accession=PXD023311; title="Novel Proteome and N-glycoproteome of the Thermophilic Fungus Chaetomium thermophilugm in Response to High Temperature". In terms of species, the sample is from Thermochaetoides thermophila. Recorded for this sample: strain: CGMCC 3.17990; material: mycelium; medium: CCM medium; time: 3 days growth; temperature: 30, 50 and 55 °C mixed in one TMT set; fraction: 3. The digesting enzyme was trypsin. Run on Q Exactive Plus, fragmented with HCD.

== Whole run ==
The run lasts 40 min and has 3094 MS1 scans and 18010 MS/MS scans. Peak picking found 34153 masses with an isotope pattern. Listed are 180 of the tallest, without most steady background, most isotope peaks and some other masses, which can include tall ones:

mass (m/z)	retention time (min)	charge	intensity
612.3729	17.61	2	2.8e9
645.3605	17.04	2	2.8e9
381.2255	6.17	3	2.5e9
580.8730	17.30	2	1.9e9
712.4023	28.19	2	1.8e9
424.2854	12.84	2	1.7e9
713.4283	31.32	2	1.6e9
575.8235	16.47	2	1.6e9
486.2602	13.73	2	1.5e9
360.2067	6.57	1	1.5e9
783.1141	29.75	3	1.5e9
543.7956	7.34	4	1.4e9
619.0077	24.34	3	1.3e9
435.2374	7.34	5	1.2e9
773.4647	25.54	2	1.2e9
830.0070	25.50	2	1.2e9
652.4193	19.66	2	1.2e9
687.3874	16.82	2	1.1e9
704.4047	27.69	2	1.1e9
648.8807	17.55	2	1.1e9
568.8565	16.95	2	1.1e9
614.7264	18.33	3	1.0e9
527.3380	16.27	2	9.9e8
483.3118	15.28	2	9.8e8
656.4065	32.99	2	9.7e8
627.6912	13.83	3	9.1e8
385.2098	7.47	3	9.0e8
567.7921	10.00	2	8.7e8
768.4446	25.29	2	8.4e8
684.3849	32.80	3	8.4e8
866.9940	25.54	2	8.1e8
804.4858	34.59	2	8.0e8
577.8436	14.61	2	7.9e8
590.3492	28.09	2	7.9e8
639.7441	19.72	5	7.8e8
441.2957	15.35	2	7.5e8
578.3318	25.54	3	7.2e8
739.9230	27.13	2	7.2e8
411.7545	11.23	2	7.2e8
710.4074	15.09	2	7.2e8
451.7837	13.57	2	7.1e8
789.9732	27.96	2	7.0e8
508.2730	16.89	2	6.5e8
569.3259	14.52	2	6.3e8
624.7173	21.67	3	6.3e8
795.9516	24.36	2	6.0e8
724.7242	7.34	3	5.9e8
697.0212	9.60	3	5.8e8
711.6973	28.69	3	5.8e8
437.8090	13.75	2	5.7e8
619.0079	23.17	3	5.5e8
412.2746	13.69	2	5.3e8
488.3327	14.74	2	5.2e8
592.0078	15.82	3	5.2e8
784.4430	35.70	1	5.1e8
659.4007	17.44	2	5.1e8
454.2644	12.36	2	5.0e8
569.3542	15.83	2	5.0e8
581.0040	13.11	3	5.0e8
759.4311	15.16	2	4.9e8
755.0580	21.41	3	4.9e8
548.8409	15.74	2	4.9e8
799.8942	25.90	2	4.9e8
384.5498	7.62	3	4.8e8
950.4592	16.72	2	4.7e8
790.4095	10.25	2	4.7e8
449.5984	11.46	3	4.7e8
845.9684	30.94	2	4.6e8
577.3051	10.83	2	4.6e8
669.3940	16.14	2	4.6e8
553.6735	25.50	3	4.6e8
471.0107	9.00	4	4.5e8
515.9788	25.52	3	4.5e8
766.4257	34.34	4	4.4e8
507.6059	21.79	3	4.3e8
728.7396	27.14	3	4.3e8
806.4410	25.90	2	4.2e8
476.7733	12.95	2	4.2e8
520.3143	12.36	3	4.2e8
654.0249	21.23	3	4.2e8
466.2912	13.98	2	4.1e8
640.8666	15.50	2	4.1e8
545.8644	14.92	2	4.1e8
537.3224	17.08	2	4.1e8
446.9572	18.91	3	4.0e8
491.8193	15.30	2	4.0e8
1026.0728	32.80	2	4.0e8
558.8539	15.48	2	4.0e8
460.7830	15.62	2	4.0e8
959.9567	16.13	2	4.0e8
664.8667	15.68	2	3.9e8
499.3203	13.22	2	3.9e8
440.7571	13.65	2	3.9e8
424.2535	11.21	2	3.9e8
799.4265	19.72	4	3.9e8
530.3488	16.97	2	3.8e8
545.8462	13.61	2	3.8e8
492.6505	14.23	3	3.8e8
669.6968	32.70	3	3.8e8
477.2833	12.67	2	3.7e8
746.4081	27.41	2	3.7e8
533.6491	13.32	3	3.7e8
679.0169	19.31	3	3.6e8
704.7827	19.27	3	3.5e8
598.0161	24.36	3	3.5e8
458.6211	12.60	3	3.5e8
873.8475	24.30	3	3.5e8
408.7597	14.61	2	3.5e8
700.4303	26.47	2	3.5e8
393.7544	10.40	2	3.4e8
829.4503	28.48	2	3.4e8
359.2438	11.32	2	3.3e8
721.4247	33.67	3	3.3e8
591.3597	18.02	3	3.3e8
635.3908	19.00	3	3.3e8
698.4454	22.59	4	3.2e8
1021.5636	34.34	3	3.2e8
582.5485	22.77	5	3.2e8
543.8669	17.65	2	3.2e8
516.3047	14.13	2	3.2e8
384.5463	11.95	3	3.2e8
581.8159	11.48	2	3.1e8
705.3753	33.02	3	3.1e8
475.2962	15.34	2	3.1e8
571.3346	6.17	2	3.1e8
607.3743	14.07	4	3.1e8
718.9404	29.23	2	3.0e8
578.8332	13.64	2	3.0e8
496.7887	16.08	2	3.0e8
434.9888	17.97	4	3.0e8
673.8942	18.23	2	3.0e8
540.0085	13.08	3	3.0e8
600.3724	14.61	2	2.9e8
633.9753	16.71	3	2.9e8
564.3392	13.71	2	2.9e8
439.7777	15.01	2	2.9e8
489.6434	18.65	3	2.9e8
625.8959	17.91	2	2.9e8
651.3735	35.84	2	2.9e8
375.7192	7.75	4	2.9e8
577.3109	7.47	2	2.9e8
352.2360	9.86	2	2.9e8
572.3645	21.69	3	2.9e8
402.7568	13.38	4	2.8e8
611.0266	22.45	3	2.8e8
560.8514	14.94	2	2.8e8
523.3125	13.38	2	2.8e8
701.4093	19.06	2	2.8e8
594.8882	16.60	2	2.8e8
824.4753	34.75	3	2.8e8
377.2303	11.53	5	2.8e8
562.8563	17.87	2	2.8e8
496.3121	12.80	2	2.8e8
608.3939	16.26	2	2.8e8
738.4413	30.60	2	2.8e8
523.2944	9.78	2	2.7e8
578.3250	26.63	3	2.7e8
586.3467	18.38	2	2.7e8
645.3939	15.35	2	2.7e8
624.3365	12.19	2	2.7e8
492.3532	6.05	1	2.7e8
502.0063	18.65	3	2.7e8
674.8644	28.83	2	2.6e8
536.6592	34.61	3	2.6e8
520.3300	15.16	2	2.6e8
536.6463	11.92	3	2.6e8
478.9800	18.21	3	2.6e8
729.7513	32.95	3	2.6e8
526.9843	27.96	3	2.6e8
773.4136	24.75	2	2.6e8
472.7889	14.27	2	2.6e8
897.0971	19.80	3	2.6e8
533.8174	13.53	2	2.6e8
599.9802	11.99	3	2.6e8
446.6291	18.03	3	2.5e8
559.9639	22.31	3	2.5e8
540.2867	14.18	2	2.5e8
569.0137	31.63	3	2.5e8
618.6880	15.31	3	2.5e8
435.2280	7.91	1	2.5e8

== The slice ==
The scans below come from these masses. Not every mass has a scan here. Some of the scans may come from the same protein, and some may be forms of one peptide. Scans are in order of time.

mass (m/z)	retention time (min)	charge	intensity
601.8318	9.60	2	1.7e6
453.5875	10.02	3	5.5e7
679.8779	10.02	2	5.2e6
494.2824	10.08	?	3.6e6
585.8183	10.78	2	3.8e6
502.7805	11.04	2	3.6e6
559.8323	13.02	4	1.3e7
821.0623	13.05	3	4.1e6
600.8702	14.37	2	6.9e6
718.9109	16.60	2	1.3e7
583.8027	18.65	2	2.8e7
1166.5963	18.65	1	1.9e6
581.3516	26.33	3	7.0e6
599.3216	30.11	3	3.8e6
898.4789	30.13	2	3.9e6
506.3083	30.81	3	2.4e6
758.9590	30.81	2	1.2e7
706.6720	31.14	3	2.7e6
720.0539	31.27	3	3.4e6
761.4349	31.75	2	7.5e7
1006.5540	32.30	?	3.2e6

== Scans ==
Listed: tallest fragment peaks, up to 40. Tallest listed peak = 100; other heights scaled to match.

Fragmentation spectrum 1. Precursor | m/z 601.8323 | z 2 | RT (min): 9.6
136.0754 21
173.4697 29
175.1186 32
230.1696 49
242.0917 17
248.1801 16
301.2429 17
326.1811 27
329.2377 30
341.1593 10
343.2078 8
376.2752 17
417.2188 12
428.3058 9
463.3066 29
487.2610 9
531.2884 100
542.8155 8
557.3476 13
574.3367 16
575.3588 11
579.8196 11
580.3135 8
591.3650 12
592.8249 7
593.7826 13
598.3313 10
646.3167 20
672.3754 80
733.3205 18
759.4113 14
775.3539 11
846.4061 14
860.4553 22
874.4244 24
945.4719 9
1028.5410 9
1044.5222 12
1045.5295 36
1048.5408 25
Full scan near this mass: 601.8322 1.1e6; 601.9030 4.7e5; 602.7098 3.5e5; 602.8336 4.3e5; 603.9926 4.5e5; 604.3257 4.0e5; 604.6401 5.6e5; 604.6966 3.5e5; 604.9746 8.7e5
Sequence: [TMT6plex]-VVEN[Deamidated]STPAR
P(correct): 99%
From: Mating factor A secretion protein STE6-like protein (CTHT_0039760, G0S4D2, Chaetomium thermophilum)
Annotation: y1 175.1186, cleaved tag 230.1696, a1 301.2429, y3-17 326.1811, b1 329.2377, y3 343.2078, b2 428.3058, y5 531.2884, b3 557.3476, p-18^2+ 592.8249, y6 646.3167, b4 672.3754, b5 759.4113, y7 775.3539, b6 860.4553, y8 874.4244, b8 1028.5410

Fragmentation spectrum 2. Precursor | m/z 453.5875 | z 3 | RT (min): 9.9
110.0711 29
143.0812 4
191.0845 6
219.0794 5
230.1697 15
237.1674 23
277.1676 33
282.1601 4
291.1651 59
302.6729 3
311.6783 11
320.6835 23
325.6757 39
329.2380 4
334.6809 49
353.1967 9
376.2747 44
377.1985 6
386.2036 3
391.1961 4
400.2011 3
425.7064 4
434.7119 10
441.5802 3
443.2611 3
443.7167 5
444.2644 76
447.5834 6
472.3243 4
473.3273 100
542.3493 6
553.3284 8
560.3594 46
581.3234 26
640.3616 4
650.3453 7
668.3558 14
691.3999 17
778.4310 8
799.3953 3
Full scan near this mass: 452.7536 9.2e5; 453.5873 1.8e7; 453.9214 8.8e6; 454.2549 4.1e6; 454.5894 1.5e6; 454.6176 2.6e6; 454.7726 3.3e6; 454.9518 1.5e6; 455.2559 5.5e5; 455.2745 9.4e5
Sequence: [TMT6plex]-VDHSMSPK[TMT6plex]
P(correct): 99%
From: Formyltetrahydrofolate deformylase-like protein (CTHT_0010500, G0S0M1, Chaetomium thermophilum)
Annotation: immonium H 110.0711, internal SM-28 191.0845, internal SM 219.0794, cleaved tag 230.1697, y2^2+ 237.1674, b3-18^2+ 282.1601, b3^2+ 291.1651, b4-18^2+ 325.6757, b1 329.2380, b4^2+ 334.6809, y1 376.2747, b5-18^2+ 391.1961, b5^2+ 400.2011, b6-18^2+ 434.7119, b6^2+ 443.7167, b2 444.2644, p-18^3+ 447.5834, y2 473.3273, y3-18 542.3493, a3 553.3284, y3 560.3594, b3 581.3234, a4 640.3616, b4-18 650.3453, b4 668.3558, y4 691.3999, y5 778.4310, b5 799.3953

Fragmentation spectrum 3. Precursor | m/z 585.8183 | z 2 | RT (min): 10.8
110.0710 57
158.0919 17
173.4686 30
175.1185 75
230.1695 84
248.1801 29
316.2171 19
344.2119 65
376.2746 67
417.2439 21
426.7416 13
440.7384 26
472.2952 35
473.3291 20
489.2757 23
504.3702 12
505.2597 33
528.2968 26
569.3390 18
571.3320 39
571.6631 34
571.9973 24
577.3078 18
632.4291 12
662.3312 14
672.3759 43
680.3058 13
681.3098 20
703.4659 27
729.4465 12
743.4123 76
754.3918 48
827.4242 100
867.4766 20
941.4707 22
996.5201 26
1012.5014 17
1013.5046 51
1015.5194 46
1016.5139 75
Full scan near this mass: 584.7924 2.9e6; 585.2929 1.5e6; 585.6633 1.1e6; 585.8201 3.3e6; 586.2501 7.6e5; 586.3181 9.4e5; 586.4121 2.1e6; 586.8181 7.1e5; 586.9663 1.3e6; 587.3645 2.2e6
Sequence: [TMT6plex]-NPSPELER
P(correct): 95%
From: Putative splicing factor (CTHT_0056140, G0SC69, Chaetomium thermophilum)
Annotation: y1-17 158.0919, y1 175.1185, cleaved tag 230.1695, a1 316.2171, b1 344.2119, y3 417.2439, b3 528.2968, p-17^2+ 577.3078, b5 754.3918, y7 827.4242, b6 867.4766, b7 996.5201

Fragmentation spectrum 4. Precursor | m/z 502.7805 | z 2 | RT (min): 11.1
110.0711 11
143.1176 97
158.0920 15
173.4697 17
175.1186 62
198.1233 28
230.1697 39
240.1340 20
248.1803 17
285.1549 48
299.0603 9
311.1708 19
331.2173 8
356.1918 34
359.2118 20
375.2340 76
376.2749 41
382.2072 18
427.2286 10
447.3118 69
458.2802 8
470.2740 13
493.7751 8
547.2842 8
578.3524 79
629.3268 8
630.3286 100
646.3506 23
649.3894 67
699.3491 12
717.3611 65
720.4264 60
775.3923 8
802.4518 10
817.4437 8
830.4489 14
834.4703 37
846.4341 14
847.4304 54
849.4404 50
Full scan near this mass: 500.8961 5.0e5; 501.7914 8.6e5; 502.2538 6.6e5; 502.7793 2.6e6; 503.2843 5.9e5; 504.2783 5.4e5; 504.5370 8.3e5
Sequence: [TMT6plex]-EVGDSIR
P(correct): 99%
From: RNA polymerase II subunit A C-terminal domain phosphatase (CTHT_0049250, G0SB84, Chaetomium thermophilum)
Annotation: y1-17 158.0920, y1 175.1186, cleaved tag 230.1697, a1 331.2173, b1 359.2118, y3 375.2340, b2 458.2802, p-18^2+ 493.7751, y5 547.2842, y6-17 629.3268, b4 630.3286, y6 646.3506, b5-18 699.3491, b5 717.3611, a6 802.4518, b6 830.4489

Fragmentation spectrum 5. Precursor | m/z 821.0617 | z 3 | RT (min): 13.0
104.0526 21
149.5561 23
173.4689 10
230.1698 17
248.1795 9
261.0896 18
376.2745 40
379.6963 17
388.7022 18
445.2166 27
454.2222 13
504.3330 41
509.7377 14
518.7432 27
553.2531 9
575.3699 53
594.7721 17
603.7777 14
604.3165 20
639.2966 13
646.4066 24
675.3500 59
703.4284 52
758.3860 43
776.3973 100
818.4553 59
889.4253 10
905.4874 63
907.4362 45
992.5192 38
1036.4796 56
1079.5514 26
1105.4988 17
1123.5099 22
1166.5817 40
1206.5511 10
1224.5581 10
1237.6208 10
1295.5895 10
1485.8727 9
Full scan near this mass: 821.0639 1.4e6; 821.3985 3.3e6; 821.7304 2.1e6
Sequence: [TMT6plex]-TDSAATMESTASSSSN[Deamidated]GAAQK[TMT6plex]
P(correct): 99%
From: Deoxyuridine 5'-triphosphate nucleotidohydrolase (CTHT_0061030, G0SF72, Chaetomium thermophilum)
Annotation: immonium M 104.0526, cleaved tag 230.1698, internal ME 261.0896, y1 376.2745, y2 504.3330, y3 575.3699, b4 604.3165, y4 646.4066, b5 675.3500, y5 703.4284, b6-18 758.3860, b6 776.3973, y6 818.4553, b7-18 889.4253, y7 905.4874, b7 907.4362, y8 992.5192, b8 1036.4796, y9 1079.5514, b9-18 1105.4988, b9 1123.5099, y10 1166.5817, b10-18 1206.5511, b10 1224.5581, y11 1237.6208, b11 1295.5895

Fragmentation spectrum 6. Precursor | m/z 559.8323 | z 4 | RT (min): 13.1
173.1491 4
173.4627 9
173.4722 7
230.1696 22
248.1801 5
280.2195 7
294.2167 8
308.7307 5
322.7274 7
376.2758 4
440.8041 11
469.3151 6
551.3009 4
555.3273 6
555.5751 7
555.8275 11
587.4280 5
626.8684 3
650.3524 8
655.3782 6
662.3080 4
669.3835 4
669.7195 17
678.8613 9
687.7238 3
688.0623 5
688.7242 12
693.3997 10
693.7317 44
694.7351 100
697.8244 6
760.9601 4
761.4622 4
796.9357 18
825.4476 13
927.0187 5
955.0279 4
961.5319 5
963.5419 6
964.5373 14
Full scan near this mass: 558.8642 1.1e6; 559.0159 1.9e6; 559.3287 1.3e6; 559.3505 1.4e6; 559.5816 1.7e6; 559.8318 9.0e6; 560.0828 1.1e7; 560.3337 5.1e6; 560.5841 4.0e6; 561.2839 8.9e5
Sequence: [TMT6plex]-K[TMT6plex]PNEGAED[Carbamidomethyl]K[TMT6plex]FK[TMT6plex]
P(correct): 35%
Other possibilities: [TMT6plex]-K[TMT6plex]PNEGAE[Carbamidomethyl]DK[TMT6plex]FK[TMT6plex] (confidence 35%); [TMT6plex]-K[TMT6plex]PNE[Carbamidomethyl]GAEDK[TMT6plex]FK[TMT6plex] (confidence 5%)
Same sequence; the site is what is uncertain.
From: Hyaluronan/mRNA-binding protein domain-containing protein (CTHT_0022330, G0S428, Chaetomium thermophilum), if the peptide is right
Annotation, assuming the first: cleaved tag 230.1696, b1^2+ 294.2167, y1 376.2758, y3^2+ 440.8041, p-18^4+ 555.3273, p-17^4+ 555.5751, p-17^4+ 13C 555.8275, b1 587.4280, y6^2+ 626.8684, y7^2+ 655.3782, b8^2+ 678.8613, y10^2+ 825.4476

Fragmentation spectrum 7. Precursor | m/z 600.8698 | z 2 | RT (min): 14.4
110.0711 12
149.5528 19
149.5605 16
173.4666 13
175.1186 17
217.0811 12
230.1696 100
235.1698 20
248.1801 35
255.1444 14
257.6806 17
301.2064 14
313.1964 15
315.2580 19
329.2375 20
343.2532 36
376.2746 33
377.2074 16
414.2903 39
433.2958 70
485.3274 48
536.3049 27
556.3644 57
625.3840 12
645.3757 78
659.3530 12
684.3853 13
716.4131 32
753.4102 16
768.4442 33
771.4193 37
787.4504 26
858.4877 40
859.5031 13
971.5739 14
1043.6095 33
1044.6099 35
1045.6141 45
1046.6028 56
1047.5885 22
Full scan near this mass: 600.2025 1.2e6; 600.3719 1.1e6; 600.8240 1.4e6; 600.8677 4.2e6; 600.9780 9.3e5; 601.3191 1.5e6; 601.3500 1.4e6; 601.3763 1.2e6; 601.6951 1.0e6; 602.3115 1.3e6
Sequence: [TMT6plex]-LAAAPDGK[TMT6plex]
P(correct): 99%
From: N-acetyltransferase domain-containing protein (CTHT_0074220, G0SI23, Chaetomium thermophilum)
Annotation: cleaved tag 230.1696, a1 315.2580, b1 343.2532, y1 376.2746, b2 414.2903, y2 433.2958, b3 485.3274, b4 556.3644, y4 645.3757, y5 716.4131, b6 768.4442, y6 787.4504, y7 858.4877

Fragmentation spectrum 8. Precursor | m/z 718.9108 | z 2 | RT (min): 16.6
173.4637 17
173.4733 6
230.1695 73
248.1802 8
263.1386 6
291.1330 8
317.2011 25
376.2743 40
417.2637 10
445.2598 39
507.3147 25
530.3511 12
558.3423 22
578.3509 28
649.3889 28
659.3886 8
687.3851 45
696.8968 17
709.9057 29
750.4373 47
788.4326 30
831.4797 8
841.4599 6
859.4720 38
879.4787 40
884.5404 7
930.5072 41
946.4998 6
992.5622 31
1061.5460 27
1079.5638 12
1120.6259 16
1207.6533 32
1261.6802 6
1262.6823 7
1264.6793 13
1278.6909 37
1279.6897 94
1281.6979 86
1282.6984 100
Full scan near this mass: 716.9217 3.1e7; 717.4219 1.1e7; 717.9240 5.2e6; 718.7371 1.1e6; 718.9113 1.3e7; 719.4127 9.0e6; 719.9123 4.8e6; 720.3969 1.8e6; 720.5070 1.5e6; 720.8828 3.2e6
Sequence: [TMT6plex]-SQLETAAMK[TMT6plex]
P(correct): 99%
From: ATP citrate synthase (CTHT_0015950, G0S246, Chaetomium thermophilum)
Annotation: cleaved tag 230.1695, b1 317.2011, y1 376.2743, a2 417.2637, b2 445.2598, y2 507.3147, a3 530.3511, b3 558.3423, y3 578.3509, y4 649.3889, a4 659.3886, b4 687.3851, p-18^2+ 709.9057, y5 750.4373, b5 788.4326, a6 831.4797, b6-18 841.4599, b6 859.4720, y6 879.4787, b7 930.5072, y7 992.5622, b8 1061.5460, y8 1120.6259

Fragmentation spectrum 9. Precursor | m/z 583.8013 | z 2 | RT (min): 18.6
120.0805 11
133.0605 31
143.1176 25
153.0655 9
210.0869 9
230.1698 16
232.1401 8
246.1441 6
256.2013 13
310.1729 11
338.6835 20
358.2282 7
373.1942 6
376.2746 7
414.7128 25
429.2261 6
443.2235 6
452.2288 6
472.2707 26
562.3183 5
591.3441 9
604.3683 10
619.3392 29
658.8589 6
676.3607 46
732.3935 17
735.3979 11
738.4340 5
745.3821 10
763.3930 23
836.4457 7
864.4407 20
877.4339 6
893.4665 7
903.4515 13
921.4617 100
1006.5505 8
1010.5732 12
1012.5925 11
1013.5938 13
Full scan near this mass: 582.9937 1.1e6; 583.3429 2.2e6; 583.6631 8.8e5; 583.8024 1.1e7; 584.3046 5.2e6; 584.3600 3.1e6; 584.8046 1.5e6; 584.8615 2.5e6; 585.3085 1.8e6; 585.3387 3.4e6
Sequence: [TMT6plex]-GAGGFGSTGIN
P(correct): 99%
From: Deoxyuridine 5'-triphosphate nucleotidohydrolase (CTHT_0061030, G0SF72, Chaetomium thermophilum)
Annotation: immonium F 120.0805, y1 133.0605, cleaved tag 230.1698, y2 246.1441, b2 358.2282, b4 472.2707, a5 591.3441, b5 619.3392, b6 676.3607, a7 735.3979, b7-18 745.3821, b7 763.3930, a8 836.4457, b8 864.4407, a9 893.4665, b9-18 903.4515, b9 921.4617

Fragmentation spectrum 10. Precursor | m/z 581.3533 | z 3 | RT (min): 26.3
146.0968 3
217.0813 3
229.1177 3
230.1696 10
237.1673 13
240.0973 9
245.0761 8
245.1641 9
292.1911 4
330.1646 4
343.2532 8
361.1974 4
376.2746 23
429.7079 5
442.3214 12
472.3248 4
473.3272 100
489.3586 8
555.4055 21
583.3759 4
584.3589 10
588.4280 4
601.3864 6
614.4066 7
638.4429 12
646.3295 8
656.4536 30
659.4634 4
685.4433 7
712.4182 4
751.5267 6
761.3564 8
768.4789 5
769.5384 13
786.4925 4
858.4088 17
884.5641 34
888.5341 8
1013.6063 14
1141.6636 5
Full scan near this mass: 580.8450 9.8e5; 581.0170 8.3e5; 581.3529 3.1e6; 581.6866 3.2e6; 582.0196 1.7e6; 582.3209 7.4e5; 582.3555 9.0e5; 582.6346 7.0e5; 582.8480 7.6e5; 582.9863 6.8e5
Sequence: [TMT6plex]-LVLTLDEQQPK[TMT6plex]
P(correct): 99%
From: Mating factor A secretion protein STE6-like protein (CTHT_0039760, G0S4D2, Chaetomium thermophilum)
Annotation: internal DE-28 217.0813, internal LD 229.1177, cleaved tag 230.1696, y2^2+ 237.1673, internal DE 245.0761, internal TLD 330.1646, b1 343.2532, y1 376.2746, b2 442.3214, y2 473.3272, b3 555.4055, y3-18 583.3759, y3-17 584.3589, y3 601.3864, b4-18 638.4429, b4 656.4536, y4-17 712.4182, b5-18 751.5267, b5 769.5384, b6 884.5641, b7 1013.6063, b8 1141.6636

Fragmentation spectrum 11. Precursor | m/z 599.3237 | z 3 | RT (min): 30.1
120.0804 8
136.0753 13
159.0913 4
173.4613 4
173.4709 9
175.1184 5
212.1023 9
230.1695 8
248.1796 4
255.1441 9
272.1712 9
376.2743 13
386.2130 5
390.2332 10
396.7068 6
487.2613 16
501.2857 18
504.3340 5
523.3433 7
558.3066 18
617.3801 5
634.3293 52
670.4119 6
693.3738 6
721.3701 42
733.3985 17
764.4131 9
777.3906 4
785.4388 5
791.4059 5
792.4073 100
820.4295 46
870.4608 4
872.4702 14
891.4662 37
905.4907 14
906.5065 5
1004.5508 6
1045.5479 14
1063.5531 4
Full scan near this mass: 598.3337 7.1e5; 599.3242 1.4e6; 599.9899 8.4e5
Sequence: [TMT6plex]-VGN[Deamidated]GYAIASVFTNPR
P(correct): 95%
From: N-acetyltransferase domain-containing protein (CTHT_0074220, G0SI23, Chaetomium thermophilum)
Annotation: immonium F 120.0804, immonium Y 136.0753, y1 175.1184, internal NP 212.1023, cleaved tag 230.1695, y2-17 255.1441, y2 272.1712, y3 386.2130, y4 487.2613, b3 501.2857, b4 558.3066, y5 634.3293, a5 693.3738, b5 721.3701, y6 733.3985, a6 764.4131, b6 792.4073, y7 820.4295, y8 891.4662, b7 905.4907, y9 1004.5508, b9-18 1045.5479, b9 1063.5531

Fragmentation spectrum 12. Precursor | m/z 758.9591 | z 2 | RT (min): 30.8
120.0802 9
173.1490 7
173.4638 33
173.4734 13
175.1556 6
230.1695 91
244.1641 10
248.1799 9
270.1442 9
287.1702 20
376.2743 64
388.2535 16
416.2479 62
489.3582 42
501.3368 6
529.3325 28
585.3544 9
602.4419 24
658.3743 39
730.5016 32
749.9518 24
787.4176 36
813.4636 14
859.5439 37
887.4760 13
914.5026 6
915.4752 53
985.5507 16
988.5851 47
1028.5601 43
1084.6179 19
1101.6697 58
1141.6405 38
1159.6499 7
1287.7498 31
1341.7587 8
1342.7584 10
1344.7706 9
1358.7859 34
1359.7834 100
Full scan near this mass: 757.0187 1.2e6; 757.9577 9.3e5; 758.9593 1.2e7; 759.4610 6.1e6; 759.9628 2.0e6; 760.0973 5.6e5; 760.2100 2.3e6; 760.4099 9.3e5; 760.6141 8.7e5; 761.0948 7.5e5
Sequence: [TMT6plex]-WLEEQILK[TMT6plex]
P(correct): 99%
From: nicotinate phosphoribosyltransferase (CTHT_0058370, G0SCT6, Chaetomium thermophilum)
Annotation: cleaved tag 230.1695, y1 376.2743, a1 388.2535, b1 416.2479, y2 489.3582, a2 501.3368, b2 529.3325, y3 602.4419, b3 658.3743, y4 730.5016, p-18^2+ 749.9518, b4 787.4176, y5 859.5439, a5 887.4760, b5 915.4752, y6 988.5851, b6 1028.5601, y7 1101.6697, b7 1141.6405

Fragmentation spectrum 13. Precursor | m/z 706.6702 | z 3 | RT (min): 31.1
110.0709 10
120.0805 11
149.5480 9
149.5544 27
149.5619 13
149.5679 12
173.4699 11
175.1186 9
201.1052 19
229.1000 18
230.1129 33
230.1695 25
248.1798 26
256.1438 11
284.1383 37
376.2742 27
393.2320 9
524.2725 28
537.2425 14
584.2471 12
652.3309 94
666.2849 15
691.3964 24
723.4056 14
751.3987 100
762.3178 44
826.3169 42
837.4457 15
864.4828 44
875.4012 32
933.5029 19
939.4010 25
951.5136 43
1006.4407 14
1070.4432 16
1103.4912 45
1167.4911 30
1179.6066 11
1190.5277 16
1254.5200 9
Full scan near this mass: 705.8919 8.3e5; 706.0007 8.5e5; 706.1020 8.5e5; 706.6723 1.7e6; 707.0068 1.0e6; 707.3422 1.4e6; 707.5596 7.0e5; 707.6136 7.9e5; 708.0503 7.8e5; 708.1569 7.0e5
Sequence: [TMT6plex]-YMQVLSPMLC[Carbamidomethyl]EAM[Oxidation]SGR
P(correct): 99%
From: Formyltetrahydrofolate deformylase-like protein (CTHT_0010500, G0S0M1, Chaetomium thermophilum)
Annotation: y1 175.1186, internal PM-28 201.1052, internal PM 229.1000, cleaved tag 230.1695, b1 393.2320, b2 524.2725, y5 537.2425, y10^2+ 584.2471, b3 652.3309, y6 666.2849, a4 723.4056, b4 751.3987, y7-64 762.3178, y7 826.3169, b5 864.4828, y8-64 875.4012, b6-18 933.5029, y8 939.4010, b6 951.5136, y9-64 1006.4407, y9 1070.4432, y10-64 1103.4912, y10 1167.4911, b8 1179.6066, y11-64 1190.5277, y11 1254.5200

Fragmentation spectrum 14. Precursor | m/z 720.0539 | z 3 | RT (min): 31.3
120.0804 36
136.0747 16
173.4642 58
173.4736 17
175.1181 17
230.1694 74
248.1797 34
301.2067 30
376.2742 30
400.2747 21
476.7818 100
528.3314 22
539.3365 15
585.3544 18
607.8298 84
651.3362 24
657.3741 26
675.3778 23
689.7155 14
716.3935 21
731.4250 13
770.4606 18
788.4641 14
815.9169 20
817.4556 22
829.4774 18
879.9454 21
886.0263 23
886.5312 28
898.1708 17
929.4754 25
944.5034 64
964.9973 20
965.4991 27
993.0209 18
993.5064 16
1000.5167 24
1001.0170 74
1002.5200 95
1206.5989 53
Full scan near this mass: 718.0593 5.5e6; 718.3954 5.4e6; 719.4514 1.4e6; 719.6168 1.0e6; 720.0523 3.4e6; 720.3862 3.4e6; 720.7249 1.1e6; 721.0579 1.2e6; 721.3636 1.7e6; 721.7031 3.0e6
Sequence: [TMT6plex]-AVQGMLDFDFIC[Carbamidomethyl]K[TMT6plex]R
P(correct): 99%
From: ATP citrate synthase (CTHT_0015950, G0S246, Chaetomium thermophilum)
Annotation: immonium F 120.0804, y1 175.1181, cleaved tag 230.1694, b1 301.2067, b2 400.2747, y5^2+ 476.7818, b3 528.3314, b4 585.3544, y7^2+ 607.8298, y3-17 675.3778, b5 716.3935, y4-17 788.4641, y11^2+ 815.9169, b6 829.4774, y12^2+ 879.9454, y13^2+ 929.4754, b7 944.5034, b9 1206.5989

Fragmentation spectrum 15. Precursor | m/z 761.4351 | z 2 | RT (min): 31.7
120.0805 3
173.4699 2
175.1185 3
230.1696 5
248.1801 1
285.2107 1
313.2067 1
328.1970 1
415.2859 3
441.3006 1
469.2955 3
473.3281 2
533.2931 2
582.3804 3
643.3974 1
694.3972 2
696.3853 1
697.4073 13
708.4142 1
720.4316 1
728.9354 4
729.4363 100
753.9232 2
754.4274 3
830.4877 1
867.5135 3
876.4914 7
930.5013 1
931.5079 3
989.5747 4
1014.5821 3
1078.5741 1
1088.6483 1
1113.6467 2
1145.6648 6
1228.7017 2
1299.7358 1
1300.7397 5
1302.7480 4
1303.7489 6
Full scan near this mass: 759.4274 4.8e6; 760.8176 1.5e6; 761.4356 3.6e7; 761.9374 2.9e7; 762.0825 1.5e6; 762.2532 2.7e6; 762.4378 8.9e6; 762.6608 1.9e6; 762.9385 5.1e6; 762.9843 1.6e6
Sequence: [TMT6plex]-M[Oxidation]GVLN[Deamidated]GLFVLGR
P(correct): 85%
From: ATP citrate synthase (CTHT_0015950, G0S246, Chaetomium thermophilum)
Annotation: immonium F 120.0805, y1 175.1185, cleaved tag 230.1696, y3-17 328.1970, b3-64 469.2955, b3 533.2931, b4-64 582.3804, b5-64 697.4073, p-64^2+ 729.4363, b6-64 754.4274, b7-64 867.5135, y8 876.4914, b7 931.5079, y9 989.5747, b8-64 1014.5821, b8 1078.5741, y10 1088.6483, b9-64 1113.6467, y11 1145.6648

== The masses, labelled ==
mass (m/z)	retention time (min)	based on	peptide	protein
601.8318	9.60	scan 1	[TMT6plex]-VVEN[Deamidated]STPAR	Mating factor A secretion protein STE6-like protein (G0S4D2)
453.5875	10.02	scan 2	[TMT6plex]-VDHSMSPK[TMT6plex]	Formyltetrahydrofolate deformylase-like protein (G0S0M1)
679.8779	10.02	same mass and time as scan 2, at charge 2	[TMT6plex]-VDHSMSPK[TMT6plex]	Formyltetrahydrofolate deformylase-like protein (G0S0M1)
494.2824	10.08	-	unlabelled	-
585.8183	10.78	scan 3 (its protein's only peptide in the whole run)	[TMT6plex]-NPSPELER	Putative splicing factor (G0SC69) (rests on one peptide)
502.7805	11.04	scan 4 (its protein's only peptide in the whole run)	[TMT6plex]-EVGDSIR	RNA polymerase II subunit A C-terminal domain phosphatase (G0SB84) (rests on one peptide)
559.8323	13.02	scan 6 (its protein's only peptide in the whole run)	[TMT6plex]-K[TMT6plex]PNEGAED[Carbamidomethyl]K[TMT6plex]FK[TMT6plex] (only a guess)	Hyaluronan/mRNA-binding protein domain-containing protein (G0S428), if the peptide is right (rests on one peptide)
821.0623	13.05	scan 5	[TMT6plex]-TDSAATMESTASSSSN[Deamidated]GAAQK[TMT6plex]	Deoxyuridine 5'-triphosphate nucleotidohydrolase (G0SF72)
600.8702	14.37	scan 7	[TMT6plex]-LAAAPDGK[TMT6plex]	N-acetyltransferase domain-containing protein (G0SI23)
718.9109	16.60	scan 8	[TMT6plex]-SQLETAAMK[TMT6plex]	ATP citrate synthase (G0S246)
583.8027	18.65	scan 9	[TMT6plex]-GAGGFGSTGIN	Deoxyuridine 5'-triphosphate nucleotidohydrolase (G0SF72)
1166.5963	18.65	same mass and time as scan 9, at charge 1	[TMT6plex]-GAGGFGSTGIN	Deoxyuridine 5'-triphosphate nucleotidohydrolase (G0SF72)
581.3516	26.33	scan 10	[TMT6plex]-LVLTLDEQQPK[TMT6plex]	Mating factor A secretion protein STE6-like protein (G0S4D2)
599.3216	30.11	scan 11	[TMT6plex]-VGN[Deamidated]GYAIASVFTNPR	N-acetyltransferase domain-containing protein (G0SI23)
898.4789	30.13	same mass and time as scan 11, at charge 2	[TMT6plex]-VGN[Deamidated]GYAIASVFTNPR	N-acetyltransferase domain-containing protein (G0SI23)
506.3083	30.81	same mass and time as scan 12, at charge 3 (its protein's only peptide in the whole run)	[TMT6plex]-WLEEQILK[TMT6plex]	nicotinate phosphoribosyltransferase (G0SCT6) (rests on one peptide)
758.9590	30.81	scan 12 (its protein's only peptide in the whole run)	[TMT6plex]-WLEEQILK[TMT6plex]	nicotinate phosphoribosyltransferase (G0SCT6) (rests on one peptide)
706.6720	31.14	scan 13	[TMT6plex]-YMQVLSPMLC[Carbamidomethyl]EAM[Oxidation]SGR	Formyltetrahydrofolate deformylase-like protein (G0S0M1)
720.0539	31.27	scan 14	[TMT6plex]-AVQGMLDFDFIC[Carbamidomethyl]K[TMT6plex]R	ATP citrate synthase (G0S246)
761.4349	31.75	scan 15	[TMT6plex]-M[Oxidation]GVLN[Deamidated]GLFVLGR	ATP citrate synthase (G0S246)
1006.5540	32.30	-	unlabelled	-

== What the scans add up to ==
- Scans 1 and 10: 2 peptides of Mating factor A secretion protein STE6-like protein (CTHT_0039760, G0S4D2, Chaetomium thermophilum). These scans cover residues 28-47 of its 1809 residues.
- Scans 2 and 13: 2 peptides of Formyltetrahydrofolate deformylase-like protein (CTHT_0010500, G0S0M1, Chaetomium thermophilum). These scans cover residues 173-188 and 241-248 of its 285 residues.
- Scans 5 and 9: 2 peptides of Deoxyuridine 5'-triphosphate nucleotidohydrolase (CTHT_0061030, G0SF72, Chaetomium thermophilum). These scans cover residues 27-47 and 184-194 of its 194 residues.
- Scans 7 and 11: 2 peptides of N-acetyltransferase domain-containing protein (CTHT_0074220, G0SI23, Chaetomium thermophilum). These scans cover residues 109-123 and 216-223 of its 376 residues.
- Scans 8, 14 and 15: 3 peptides of ATP citrate synthase (CTHT_0015950, G0S246, Chaetomium thermophilum). These scans cover residues 53-66, 312-320 and 599-610 of its 659 residues.